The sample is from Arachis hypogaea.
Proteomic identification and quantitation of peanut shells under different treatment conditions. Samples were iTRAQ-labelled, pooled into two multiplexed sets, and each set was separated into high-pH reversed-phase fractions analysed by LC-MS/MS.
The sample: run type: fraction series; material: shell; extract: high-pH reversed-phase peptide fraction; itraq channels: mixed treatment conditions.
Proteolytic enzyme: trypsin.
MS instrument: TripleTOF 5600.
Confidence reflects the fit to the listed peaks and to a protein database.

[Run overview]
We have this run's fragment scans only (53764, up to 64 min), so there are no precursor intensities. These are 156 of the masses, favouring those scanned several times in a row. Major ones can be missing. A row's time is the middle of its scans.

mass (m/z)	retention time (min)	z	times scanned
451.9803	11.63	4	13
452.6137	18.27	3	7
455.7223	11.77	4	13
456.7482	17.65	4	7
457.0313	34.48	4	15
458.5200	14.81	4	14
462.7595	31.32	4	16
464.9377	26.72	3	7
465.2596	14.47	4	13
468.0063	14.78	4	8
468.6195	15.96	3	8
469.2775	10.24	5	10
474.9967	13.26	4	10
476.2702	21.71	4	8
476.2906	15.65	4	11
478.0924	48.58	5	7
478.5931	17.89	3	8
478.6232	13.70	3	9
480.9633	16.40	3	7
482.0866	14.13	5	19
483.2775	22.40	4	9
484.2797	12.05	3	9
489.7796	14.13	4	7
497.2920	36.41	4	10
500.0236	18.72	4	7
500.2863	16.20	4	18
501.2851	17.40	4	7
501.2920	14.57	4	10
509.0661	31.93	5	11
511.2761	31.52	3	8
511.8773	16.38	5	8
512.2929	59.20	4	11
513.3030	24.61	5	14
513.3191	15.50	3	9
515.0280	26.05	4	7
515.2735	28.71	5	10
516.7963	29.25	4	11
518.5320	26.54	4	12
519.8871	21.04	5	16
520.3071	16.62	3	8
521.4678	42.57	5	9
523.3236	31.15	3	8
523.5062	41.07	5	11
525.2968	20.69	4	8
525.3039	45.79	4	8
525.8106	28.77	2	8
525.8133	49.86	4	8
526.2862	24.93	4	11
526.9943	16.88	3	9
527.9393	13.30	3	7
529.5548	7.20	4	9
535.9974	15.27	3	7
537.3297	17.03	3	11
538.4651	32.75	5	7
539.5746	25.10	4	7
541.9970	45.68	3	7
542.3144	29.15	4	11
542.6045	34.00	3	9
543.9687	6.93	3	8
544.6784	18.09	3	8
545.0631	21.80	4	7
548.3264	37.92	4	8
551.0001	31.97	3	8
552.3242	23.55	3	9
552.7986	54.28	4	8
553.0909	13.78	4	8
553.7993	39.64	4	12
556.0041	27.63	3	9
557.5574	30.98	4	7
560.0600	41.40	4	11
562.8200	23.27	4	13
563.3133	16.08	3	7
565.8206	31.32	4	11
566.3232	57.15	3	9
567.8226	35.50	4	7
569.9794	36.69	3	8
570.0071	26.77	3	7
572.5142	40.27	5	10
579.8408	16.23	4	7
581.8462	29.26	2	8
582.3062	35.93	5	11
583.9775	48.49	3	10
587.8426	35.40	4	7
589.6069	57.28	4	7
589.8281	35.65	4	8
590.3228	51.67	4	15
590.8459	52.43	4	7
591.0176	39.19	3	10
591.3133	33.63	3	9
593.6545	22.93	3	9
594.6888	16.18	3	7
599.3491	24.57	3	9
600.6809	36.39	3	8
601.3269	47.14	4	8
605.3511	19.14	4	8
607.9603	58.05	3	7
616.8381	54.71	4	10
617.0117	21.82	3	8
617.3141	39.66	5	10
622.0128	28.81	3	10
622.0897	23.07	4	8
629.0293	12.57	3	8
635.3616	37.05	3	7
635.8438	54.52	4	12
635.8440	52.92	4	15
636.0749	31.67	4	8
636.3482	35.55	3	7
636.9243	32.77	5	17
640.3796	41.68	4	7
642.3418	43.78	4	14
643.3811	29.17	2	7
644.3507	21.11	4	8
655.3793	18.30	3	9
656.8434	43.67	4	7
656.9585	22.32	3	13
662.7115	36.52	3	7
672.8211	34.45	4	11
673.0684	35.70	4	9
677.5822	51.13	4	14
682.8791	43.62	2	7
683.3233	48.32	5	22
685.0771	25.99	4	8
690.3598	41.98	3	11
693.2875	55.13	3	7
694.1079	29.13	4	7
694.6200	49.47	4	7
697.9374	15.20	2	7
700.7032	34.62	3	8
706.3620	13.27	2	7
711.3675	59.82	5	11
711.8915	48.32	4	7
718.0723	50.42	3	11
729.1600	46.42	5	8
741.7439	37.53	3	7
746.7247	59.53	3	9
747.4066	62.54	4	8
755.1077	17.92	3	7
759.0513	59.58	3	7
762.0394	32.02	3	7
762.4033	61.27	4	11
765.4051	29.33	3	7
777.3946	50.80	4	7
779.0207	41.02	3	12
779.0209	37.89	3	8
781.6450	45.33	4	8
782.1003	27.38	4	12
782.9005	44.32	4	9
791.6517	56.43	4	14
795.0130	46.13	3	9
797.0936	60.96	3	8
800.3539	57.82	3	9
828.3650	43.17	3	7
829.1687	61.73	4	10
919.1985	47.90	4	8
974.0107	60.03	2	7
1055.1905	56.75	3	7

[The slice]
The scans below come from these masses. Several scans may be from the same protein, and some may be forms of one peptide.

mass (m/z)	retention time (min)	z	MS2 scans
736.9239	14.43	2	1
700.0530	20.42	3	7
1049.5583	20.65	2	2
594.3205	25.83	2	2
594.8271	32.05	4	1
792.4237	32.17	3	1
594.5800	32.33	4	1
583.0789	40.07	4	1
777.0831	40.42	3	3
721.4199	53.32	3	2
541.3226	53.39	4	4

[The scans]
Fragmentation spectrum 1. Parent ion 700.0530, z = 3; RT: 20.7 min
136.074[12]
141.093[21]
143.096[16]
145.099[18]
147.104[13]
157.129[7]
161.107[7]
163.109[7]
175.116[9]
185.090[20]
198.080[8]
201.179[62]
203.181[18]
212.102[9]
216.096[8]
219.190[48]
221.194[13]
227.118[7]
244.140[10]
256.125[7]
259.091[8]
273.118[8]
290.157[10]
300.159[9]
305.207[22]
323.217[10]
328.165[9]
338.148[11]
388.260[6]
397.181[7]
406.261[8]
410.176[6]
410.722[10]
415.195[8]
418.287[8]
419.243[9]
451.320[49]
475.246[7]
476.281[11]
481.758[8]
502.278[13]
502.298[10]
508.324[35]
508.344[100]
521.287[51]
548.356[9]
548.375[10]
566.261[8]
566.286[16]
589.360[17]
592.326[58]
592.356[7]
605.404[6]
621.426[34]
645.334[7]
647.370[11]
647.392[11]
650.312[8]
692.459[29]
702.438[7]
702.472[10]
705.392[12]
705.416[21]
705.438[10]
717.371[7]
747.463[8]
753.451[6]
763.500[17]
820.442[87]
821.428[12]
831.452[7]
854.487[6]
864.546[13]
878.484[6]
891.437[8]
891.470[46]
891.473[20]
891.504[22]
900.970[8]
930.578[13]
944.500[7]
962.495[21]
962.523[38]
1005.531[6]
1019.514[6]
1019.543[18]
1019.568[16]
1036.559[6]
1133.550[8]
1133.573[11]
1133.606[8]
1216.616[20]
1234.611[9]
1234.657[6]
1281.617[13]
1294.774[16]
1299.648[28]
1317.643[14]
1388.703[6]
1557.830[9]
Best hit: [iTRAQ8plex]-TDALDAAGNTTAAIGK[iTRAQ8plex]
Match probability: 0.99
Source protein: H(+)-exporting diphosphatase (Ahy_A09g046664, A0A445BQJ6)
Ion assignments: 273.118 [internal GNT], 406.261 [b1], 451.320 [y1], 508.344 [y2], 521.287 [b2], 592.326 [b3], 621.426 [y3], 692.459 [y4], 705.416 [b4], 763.500 [y5], 820.442 [b5], 864.546 [y6], 891.473 [b6], 944.500 [b7-18], 962.523 [b7], 1019.543 [b8], 1133.573 [b9], 1216.616 [b10-18], 1234.611 [b10], 1317.643 [b11-18], 1388.703 [b12-18]

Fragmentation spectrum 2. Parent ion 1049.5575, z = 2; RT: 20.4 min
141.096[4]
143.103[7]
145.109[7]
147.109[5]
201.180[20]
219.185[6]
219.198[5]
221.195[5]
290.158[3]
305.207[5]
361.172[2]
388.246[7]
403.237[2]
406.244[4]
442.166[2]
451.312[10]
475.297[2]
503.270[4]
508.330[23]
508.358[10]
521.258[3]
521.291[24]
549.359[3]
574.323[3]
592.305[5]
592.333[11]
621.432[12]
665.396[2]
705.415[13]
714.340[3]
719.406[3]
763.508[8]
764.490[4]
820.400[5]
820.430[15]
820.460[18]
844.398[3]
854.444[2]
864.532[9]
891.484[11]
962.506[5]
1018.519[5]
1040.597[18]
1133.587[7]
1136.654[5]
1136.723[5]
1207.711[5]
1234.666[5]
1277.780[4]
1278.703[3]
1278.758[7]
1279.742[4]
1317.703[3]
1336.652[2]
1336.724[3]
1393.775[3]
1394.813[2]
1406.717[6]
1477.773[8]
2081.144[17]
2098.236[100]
The same neutral mass as scan 1, in a different charge state and at about the same time. Shared peaks include scan 1's b5, b6, b7, b9, y1, y3, y5 and y6.
Best hit: [iTRAQ8plex]-TDALDAAGNTTAAIGK[iTRAQ8plex]
Match probability: 0.99
Source protein: H(+)-exporting diphosphatase (Ahy_A09g046664, A0A445BQJ6)
Ion assignments: 451.312 [y1], 503.270 [b2-18], 508.330 [y2], 521.291 [b2], 574.323 [b3-18], 592.333 [b3], 621.432 [y3], 705.415 [b4], 763.508 [y5], 820.430 [b5], 864.532 [y6], 891.484 [b6], 962.506 [b7], 1040.597 [precursor-18^2], 1133.587 [b9], 1136.654 [y9], 1207.711 [y10], 1278.758 [y11], 1393.775 [y12], 1406.717 [b12], 1477.773 [b13]

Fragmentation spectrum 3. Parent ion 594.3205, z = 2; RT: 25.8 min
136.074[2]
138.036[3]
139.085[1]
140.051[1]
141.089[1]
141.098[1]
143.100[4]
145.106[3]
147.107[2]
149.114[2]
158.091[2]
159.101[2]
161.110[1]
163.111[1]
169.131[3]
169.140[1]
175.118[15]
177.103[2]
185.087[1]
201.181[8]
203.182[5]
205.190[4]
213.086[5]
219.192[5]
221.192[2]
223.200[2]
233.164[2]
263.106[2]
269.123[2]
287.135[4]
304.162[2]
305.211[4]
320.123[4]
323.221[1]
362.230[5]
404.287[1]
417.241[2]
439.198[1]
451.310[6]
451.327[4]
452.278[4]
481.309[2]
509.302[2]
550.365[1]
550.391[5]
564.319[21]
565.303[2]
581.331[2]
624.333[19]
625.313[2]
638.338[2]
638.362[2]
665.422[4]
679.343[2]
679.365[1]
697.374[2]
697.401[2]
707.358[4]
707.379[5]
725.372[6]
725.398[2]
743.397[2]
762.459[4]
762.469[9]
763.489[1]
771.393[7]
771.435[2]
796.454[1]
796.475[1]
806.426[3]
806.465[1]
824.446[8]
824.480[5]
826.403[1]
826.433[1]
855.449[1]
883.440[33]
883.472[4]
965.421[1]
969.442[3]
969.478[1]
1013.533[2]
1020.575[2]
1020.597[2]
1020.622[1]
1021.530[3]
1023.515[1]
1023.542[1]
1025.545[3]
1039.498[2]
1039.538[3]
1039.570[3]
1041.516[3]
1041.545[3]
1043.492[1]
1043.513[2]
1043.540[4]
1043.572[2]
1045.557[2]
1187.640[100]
Best hit: [iTRAQ8plex]-GFDFIER
Match probability: 0.99
Source protein: Peroxidase (Ahy_B08g093731, A0A444Y6R0)
Ion assignments: 158.091 [y1-17], 175.118 [y1], 287.135 [y2-17], 304.162 [y2], 305.211 [intact tag], 362.230 [b1], 417.241 [y3], 481.309 [a2], 509.302 [b2], 564.319 [y4], 624.333 [b3], 679.343 [y5], 743.397 [a4], 771.393 [b4], 826.403 [y6], 1013.533 [b6], 1187.640 [precursor]

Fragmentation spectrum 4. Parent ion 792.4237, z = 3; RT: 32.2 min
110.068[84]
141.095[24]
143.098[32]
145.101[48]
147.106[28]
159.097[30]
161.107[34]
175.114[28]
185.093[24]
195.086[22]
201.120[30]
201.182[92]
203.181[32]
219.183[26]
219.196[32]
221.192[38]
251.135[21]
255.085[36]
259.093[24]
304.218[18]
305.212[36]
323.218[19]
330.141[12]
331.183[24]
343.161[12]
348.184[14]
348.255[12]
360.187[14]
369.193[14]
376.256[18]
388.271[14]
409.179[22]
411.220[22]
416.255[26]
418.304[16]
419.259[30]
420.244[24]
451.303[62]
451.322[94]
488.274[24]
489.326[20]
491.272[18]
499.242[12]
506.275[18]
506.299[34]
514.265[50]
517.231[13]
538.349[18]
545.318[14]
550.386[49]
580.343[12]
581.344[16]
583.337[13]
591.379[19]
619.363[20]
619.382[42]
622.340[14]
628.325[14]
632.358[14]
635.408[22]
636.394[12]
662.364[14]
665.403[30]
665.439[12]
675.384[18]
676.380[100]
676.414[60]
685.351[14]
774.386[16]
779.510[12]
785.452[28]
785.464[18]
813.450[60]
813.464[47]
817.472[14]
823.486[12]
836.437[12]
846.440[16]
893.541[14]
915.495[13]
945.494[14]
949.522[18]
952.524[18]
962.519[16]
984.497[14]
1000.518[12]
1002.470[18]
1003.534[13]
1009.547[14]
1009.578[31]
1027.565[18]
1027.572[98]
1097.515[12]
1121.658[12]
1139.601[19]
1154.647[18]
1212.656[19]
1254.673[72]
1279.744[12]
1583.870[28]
Best hit: [iTRAQ8plex]-NSLGHVDLNIDDLDVK[iTRAQ8plex]
Match probability: 0.99
Source protein: V-type proton ATPase subunit a (Ahy_B03g068060, A0A445A8H3)
Ion assignments: 305.212 [intact tag], 419.259 [b1], 451.322 [y1], 488.274 [b2-18], 550.386 [y2], 591.379 [a3], 619.363 [b3], 665.403 [y3], 675.384 [b10-18^2], 785.464 [a5], 813.450 [b5], 893.541 [y5], 1009.547 [b7-18], 1027.565 [b7], 1121.658 [y7], 1254.673 [b9]

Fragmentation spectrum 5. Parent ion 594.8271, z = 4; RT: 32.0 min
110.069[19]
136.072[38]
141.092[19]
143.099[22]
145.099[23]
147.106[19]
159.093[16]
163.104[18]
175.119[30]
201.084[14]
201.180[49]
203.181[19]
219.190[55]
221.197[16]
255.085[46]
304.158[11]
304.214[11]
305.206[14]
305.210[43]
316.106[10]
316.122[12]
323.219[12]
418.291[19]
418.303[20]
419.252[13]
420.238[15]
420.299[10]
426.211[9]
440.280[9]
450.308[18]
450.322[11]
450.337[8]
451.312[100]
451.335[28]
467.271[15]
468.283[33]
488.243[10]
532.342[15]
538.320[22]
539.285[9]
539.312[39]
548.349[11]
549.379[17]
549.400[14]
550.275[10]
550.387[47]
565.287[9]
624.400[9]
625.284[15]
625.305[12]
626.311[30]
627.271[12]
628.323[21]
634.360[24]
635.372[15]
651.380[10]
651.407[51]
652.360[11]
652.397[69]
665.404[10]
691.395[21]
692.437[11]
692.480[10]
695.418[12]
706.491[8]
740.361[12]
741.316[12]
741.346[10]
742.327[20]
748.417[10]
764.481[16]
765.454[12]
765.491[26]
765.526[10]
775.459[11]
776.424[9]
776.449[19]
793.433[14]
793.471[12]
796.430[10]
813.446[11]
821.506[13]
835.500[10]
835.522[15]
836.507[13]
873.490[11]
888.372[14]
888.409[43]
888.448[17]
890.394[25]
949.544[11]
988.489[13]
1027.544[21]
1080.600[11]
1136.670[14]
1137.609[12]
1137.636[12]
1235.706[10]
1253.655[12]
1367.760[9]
Best hit: [iTRAQ8plex]-NSLGHVDLNIDDLDVK[iTRAQ8plex] with an M+1 precursor
Match probability: 0.40
Runners-up: [iTRAQ8plex]-NSLGHVDLN[Deamidated]IDDLDVK[iTRAQ8plex] (0.35)
Either deamidation, or the instrument picked a heavier isotope.
Source protein: V-type proton ATPase subunit a (Ahy_B03g068060, A0A445A8H3), if the peptide is right
Ion assignments for the leading candidate: 110.069 [immonium H], 305.210 [intact tag], 419.252 [b1], 451.312 [y1], 550.387 [y2], 665.404 [y3], 796.430 [b5-17], 813.446 [b5], 1027.544 [b7], 1367.760 [b10]

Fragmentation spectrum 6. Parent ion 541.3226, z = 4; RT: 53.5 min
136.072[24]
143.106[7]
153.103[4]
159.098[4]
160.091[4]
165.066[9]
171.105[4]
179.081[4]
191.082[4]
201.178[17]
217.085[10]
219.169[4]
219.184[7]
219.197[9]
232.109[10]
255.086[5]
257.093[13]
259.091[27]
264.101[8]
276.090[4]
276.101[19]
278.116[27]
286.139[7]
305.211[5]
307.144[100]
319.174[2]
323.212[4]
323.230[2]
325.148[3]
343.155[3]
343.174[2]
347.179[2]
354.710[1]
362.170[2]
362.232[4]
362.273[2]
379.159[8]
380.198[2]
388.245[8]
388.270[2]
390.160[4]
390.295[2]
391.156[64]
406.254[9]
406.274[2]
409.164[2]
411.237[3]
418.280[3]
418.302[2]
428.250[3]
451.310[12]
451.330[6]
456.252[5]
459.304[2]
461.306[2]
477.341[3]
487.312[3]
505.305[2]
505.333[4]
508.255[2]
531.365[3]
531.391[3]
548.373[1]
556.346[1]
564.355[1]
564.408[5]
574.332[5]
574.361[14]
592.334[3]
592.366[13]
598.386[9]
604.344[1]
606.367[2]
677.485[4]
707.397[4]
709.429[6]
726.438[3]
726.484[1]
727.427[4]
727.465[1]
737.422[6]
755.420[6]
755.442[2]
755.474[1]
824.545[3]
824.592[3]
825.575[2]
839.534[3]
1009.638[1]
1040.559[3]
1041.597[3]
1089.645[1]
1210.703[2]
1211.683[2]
Best hit: [iTRAQ8plex]-TVSYLGDLGLLQFK[iTRAQ8plex]
Match probability: 0.99
Source protein: V-type proton ATPase subunit a (Ahy_B03g068060, A0A445A8H3)
Ion assignments: 305.211 [intact tag], 406.254 [b1], 451.310 [y1], 477.341 [a2], 487.312 [b2-18], 505.333 [b2], 564.355 [a3], 574.361 [b3-18], 592.366 [b3], 598.386 [y2], 709.429 [y3-17], 726.438 [y3], 727.427 [a4], 737.422 [b4-18], 755.420 [b4], 839.534 [y4], 1009.638 [y6], 1040.559 [b7]

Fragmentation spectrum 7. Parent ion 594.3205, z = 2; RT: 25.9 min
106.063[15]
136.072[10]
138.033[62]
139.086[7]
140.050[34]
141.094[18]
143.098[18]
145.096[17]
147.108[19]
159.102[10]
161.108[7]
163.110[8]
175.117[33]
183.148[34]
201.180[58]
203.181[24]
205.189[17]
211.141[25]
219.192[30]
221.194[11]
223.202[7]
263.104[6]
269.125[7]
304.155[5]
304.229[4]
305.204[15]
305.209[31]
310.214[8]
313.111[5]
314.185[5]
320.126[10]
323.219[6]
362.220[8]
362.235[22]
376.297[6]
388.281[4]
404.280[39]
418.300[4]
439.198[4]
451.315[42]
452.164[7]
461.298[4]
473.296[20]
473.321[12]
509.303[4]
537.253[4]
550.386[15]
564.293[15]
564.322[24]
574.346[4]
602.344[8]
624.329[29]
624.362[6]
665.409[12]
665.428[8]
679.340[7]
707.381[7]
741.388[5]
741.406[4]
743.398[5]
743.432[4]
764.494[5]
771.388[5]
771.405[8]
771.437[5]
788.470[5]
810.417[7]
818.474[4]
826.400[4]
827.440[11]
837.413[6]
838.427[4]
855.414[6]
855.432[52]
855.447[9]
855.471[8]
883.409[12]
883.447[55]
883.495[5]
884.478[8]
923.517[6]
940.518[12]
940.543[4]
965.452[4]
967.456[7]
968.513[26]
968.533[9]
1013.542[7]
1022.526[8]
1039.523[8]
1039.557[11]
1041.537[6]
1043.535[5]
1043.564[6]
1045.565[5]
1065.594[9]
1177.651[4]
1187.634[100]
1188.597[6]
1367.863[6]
Same precursor as scan 3 and at about the same time. Recurring here: scan 3's b2, b3, b4, b6, y1, y4, y5 and y6.
Best hit: [iTRAQ8plex]-GFDFIER
Match probability: 0.90
Source protein: Peroxidase (Ahy_B08g093731, A0A444Y6R0)
Ion assignments: 175.117 [y1], 362.235 [b1], 509.303 [b2], 564.322 [y4], 624.329 [b3], 679.340 [y5], 743.398 [a4], 771.405 [b4], 826.400 [y6], 884.478 [b5], 1013.542 [b6], 1187.634 [precursor]

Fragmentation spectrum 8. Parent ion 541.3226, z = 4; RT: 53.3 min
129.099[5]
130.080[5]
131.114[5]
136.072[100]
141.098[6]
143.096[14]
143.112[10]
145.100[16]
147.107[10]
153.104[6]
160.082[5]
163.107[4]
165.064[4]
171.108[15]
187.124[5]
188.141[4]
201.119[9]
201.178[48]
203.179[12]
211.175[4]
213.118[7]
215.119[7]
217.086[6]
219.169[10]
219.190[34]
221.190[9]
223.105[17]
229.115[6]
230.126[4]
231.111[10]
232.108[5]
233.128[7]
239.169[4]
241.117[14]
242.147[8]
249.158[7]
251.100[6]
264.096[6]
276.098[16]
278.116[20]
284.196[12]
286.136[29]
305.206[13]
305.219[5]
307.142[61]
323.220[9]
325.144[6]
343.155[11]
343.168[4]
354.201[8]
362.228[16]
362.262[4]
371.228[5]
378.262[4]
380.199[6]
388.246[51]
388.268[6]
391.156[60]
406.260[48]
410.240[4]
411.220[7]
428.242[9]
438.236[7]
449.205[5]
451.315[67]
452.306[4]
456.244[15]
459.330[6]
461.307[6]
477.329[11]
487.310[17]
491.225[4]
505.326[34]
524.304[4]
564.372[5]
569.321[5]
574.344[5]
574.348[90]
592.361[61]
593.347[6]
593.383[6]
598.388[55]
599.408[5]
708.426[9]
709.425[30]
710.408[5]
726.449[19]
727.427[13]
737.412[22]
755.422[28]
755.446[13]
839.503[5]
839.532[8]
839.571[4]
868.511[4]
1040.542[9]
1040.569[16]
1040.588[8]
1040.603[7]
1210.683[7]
The same precursor as scan 6 and at about the same time. Shared peaks include that scan's b2, b3, b4, b7, y1, y2, y3 and y4.
Best hit: [iTRAQ8plex]-TVSYLGDLGLLQFK[iTRAQ8plex]
Match probability: 0.99
Source protein: V-type proton ATPase subunit a (Ahy_B03g068060, A0A445A8H3)
Ion assignments: 284.196 [internal LGL], 378.262 [a1], 406.260 [b1], 449.205 [internal YLGD], 451.315 [y1], 477.329 [a2], 487.310 [b2-18], 505.326 [b2], 564.372 [a3], 574.348 [b3-18], 592.361 [b3], 598.388 [y2], 709.425 [y3-17], 726.449 [y3], 727.427 [a4], 737.412 [b4-18], 755.422 [b4], 839.532 [y4], 868.511 [b5], 1040.569 [b7], 1210.683 [b9]

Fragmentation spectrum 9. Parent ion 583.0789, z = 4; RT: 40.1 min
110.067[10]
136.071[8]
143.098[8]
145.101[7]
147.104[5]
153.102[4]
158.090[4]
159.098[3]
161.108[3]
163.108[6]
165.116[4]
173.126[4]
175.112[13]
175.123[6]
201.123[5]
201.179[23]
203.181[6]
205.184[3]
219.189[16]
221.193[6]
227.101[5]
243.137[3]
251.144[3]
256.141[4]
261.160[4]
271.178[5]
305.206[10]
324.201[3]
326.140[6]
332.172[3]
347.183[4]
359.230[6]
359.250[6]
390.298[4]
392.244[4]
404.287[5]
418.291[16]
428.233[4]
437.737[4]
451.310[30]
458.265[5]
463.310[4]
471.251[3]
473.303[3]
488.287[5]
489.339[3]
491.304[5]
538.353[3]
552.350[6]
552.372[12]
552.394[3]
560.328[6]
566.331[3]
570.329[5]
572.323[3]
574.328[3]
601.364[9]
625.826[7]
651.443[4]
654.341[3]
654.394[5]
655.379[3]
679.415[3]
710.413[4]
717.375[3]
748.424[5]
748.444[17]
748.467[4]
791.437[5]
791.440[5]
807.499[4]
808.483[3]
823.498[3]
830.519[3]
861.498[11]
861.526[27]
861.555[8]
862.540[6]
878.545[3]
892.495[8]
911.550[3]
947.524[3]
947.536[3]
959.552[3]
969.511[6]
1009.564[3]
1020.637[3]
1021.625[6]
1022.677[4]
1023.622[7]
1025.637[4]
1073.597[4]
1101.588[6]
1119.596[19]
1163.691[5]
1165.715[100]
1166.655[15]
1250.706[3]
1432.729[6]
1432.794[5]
Best hit: [iTRAQ8plex]-SVYHTLNMLSLDVTK[iTRAQ8plex]
Match probability: 0.99
Source protein: V-type proton ATPase subunit a (Ahy_B03g068060, A0A445A8H3)
Ion assignments: 392.244 [b1], 437.737 [b5-18^2], 451.310 [y1], 463.310 [a2], 473.303 [b2-18], 491.304 [b2], 552.372 [y2], 625.826 [b8^2], 651.443 [y3], 710.413 [y10-18^2], 717.375 [b10-17^2], 748.444 [y4-18], 791.437 [b4], 861.526 [y5-18], 892.495 [b5], 1101.588 [b7-18], 1119.596 [b7], 1432.729 [b10-18]

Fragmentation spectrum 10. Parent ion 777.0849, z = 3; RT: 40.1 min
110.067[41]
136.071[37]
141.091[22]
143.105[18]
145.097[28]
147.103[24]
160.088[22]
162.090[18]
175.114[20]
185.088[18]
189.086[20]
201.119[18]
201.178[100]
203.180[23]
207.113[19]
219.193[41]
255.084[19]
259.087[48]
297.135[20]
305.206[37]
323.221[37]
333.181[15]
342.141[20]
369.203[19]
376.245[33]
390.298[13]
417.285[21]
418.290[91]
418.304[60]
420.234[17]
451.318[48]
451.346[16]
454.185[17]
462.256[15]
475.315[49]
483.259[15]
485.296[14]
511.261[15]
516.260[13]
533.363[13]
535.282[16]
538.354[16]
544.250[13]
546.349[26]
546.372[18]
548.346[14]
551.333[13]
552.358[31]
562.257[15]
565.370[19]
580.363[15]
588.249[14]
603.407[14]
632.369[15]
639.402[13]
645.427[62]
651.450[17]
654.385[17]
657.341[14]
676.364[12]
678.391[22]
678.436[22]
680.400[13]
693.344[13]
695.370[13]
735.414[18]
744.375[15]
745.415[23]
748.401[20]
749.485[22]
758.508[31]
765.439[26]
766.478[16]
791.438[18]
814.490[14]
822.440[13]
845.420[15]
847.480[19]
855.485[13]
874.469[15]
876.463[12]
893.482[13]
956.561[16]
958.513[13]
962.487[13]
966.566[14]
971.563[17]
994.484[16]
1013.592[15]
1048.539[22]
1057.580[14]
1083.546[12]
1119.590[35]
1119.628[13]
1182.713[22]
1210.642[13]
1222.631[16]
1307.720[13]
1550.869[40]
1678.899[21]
The same neutral mass as scan 9, in a different charge state and at about the same time. Recurring here: scan 9's b4, y1 and y2.
Best hit: [iTRAQ8plex]-SVYHTLNMLSLDVTK[iTRAQ8plex]
Match probability: 0.90
Source protein: V-type proton ATPase subunit a (Ahy_B03g068060, A0A445A8H3)
Ion assignments: 451.318 [y1], 552.358 [y2], 654.385 [b3], 791.438 [b4], 874.469 [b5-18], 966.566 [y6], 1119.628 [b7], 1307.720 [y9-17], 1678.899 [b12]

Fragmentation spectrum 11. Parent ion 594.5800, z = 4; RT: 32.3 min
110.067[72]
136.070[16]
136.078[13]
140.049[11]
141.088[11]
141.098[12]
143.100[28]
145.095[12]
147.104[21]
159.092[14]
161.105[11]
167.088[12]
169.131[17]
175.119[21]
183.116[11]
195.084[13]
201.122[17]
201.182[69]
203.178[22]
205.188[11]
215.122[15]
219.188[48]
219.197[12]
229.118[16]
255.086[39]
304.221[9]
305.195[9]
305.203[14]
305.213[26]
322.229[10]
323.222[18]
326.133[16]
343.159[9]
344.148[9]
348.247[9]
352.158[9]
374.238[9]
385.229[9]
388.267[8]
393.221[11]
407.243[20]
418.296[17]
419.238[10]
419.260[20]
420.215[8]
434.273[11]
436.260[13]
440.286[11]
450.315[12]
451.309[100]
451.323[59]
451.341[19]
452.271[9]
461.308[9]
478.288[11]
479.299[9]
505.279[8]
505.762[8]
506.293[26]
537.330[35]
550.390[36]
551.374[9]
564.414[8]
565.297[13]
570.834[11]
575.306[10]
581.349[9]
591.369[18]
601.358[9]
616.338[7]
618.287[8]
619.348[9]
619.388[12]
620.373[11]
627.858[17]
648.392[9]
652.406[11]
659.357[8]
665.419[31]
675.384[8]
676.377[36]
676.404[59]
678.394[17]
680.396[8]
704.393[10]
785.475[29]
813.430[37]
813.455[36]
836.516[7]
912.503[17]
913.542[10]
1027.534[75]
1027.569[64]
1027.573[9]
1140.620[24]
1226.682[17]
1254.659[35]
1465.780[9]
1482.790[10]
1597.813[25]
The same neutral mass as scan 4, at another charge and at about the same time. Shared peaks include scan 4's b1, b5, b9, y1, y2 and y3.
Best hit: [iTRAQ8plex]-NSLGHVDLNIDDLDVK[iTRAQ8plex]
Match probability: 0.99
Source protein: V-type proton ATPase subunit a (Ahy_B03g068060, A0A445A8H3)
Ion assignments: 305.213 [intact tag], 344.148 [internal IDD], 407.243 [internal LGHV], 419.260 [b1], 451.323 [y1], 478.288 [a2], 505.279 [b7-18^2], 505.762 [b7-17^2], 506.293 [b2], 550.390 [y2], 591.369 [a3], 601.358 [b3-18], 648.392 [y3-17], 659.357 [b4-17], 665.419 [y3], 675.384 [b10-18^2], 676.404 [b4], 813.455 [b5], 912.503 [b6], 1027.534 [b7], 1140.620 [b8], 1226.682 [a9], 1254.659 [b9], 1465.780 [b11-17], 1482.790 [b11], 1597.813 [b12]

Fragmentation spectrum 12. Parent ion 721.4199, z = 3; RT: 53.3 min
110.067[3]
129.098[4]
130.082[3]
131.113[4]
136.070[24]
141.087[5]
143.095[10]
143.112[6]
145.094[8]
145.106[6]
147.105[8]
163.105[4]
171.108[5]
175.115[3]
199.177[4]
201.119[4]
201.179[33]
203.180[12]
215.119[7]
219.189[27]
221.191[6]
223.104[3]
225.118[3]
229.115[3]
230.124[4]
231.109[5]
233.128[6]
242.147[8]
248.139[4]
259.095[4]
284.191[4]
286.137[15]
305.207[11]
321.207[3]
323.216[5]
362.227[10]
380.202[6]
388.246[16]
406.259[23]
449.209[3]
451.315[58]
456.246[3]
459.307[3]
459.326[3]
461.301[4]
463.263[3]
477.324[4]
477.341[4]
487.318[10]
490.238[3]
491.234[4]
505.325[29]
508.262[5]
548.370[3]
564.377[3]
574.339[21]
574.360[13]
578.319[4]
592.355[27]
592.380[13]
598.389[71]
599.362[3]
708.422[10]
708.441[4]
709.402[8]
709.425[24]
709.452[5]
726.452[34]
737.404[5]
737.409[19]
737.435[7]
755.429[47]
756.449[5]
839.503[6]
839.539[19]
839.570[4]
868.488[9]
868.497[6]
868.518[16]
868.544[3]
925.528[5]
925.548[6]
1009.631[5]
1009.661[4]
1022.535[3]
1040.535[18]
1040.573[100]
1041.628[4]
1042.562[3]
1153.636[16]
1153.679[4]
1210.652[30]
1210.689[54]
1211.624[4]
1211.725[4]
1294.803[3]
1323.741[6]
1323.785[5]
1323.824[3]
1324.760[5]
Same neutral mass as scan 6, in a different charge state and at about the same time. Recurring here: scan 6's b3, b4, b7, y1, y2, y3, y4 and y6.
Best hit: [iTRAQ8plex]-TVSYLGDLGLLQFK[iTRAQ8plex]
Match probability: 0.99
Source protein: V-type proton ATPase subunit a (Ahy_B03g068060, A0A445A8H3)
Ion assignments: 242.147 [internal LQ], 286.137 [internal LGD], 406.259 [b1], 451.315 [y1], 477.341 [a2], 487.318 [b2-18], 505.325 [b2], 564.377 [a3], 574.360 [b3-18], 592.355 [b3], 598.389 [y2], 709.425 [y3-17], 726.452 [y3], 737.409 [b4-18], 755.429 [b4], 839.539 [y4], 868.518 [b5], 925.528 [b6], 1009.631 [y6], 1022.535 [b7-18], 1040.573 [b7], 1153.636 [b8], 1210.652 [b9], 1323.741 [b10]

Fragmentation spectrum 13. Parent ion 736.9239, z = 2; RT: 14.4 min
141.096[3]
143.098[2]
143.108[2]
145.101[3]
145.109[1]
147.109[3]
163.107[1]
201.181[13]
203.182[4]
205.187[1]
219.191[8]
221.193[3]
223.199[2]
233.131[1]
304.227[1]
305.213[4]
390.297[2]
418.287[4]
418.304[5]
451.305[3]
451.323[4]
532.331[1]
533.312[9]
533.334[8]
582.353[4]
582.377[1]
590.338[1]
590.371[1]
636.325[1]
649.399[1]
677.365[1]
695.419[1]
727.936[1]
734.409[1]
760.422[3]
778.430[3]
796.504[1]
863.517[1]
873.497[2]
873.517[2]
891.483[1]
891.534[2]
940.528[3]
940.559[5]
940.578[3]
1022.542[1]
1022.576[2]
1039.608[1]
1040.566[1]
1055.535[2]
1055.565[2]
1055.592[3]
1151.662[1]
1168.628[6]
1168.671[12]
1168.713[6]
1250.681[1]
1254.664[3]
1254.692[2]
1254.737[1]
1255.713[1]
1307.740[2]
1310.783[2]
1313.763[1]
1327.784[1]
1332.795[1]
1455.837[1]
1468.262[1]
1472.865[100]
Best hit: [iTRAQ8plex]-LDGSTIMK[iTRAQ8plex]
Match probability: 0.99
Source protein: 40S ribosomal protein S7 (Ahy_B05g075091, A0A444Z0F7)
Ion assignments: 305.213 [intact tag], 390.297 [a1], 418.304 [b1], 451.323 [y1], 533.334 [b2], 582.353 [y2], 590.338 [b3], 677.365 [b4], 727.936 [precursor-18^2], 760.422 [b5-18], 778.430 [b5], 796.504 [y4], 873.497 [b6-18], 940.559 [y6], 1022.542 [b7], 1055.565 [y7], 1472.865 [precursor]

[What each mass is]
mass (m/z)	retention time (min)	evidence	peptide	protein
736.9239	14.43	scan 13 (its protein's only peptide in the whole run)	[iTRAQ8plex]-LDGSTIMK[iTRAQ8plex]	40S ribosomal protein S7 (A0A444Z0F7) (rests on one peptide)
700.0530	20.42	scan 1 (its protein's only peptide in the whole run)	[iTRAQ8plex]-TDALDAAGNTTAAIGK[iTRAQ8plex]	H(+)-exporting diphosphatase (A0A445BQJ6) (rests on one peptide)
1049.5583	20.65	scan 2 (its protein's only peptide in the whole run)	[iTRAQ8plex]-TDALDAAGNTTAAIGK[iTRAQ8plex]	H(+)-exporting diphosphatase (A0A445BQJ6) (rests on one peptide)
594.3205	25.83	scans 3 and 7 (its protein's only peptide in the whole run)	[iTRAQ8plex]-GFDFIER	Peroxidase (A0A444Y6R0) (rests on one peptide)
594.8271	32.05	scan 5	[iTRAQ8plex]-NSLGHVDLNIDDLDVK[iTRAQ8plex] with an M+1 precursor (only a guess)	V-type proton ATPase subunit a (A0A445A8H3), if the peptide is right
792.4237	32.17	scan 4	[iTRAQ8plex]-NSLGHVDLNIDDLDVK[iTRAQ8plex]	V-type proton ATPase subunit a (A0A445A8H3)
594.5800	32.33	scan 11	[iTRAQ8plex]-NSLGHVDLNIDDLDVK[iTRAQ8plex]	V-type proton ATPase subunit a (A0A445A8H3)
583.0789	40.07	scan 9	[iTRAQ8plex]-SVYHTLNMLSLDVTK[iTRAQ8plex]	V-type proton ATPase subunit a (A0A445A8H3)
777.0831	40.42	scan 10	[iTRAQ8plex]-SVYHTLNMLSLDVTK[iTRAQ8plex]	V-type proton ATPase subunit a (A0A445A8H3)
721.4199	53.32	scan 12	[iTRAQ8plex]-TVSYLGDLGLLQFK[iTRAQ8plex]	V-type proton ATPase subunit a (A0A445A8H3)
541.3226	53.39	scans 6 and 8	[iTRAQ8plex]-TVSYLGDLGLLQFK[iTRAQ8plex]	V-type proton ATPase subunit a (A0A445A8H3)

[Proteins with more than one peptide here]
- Scans 4, 6, 8, 9, 10, 11 and 12: 3 peptides of V-type proton ATPase subunit a (Ahy_B03g068060, A0A445A8H3). These scans cover residues 37-50, 93-108 and 325-339 of its 820 residues. Scan 5 may belong here too.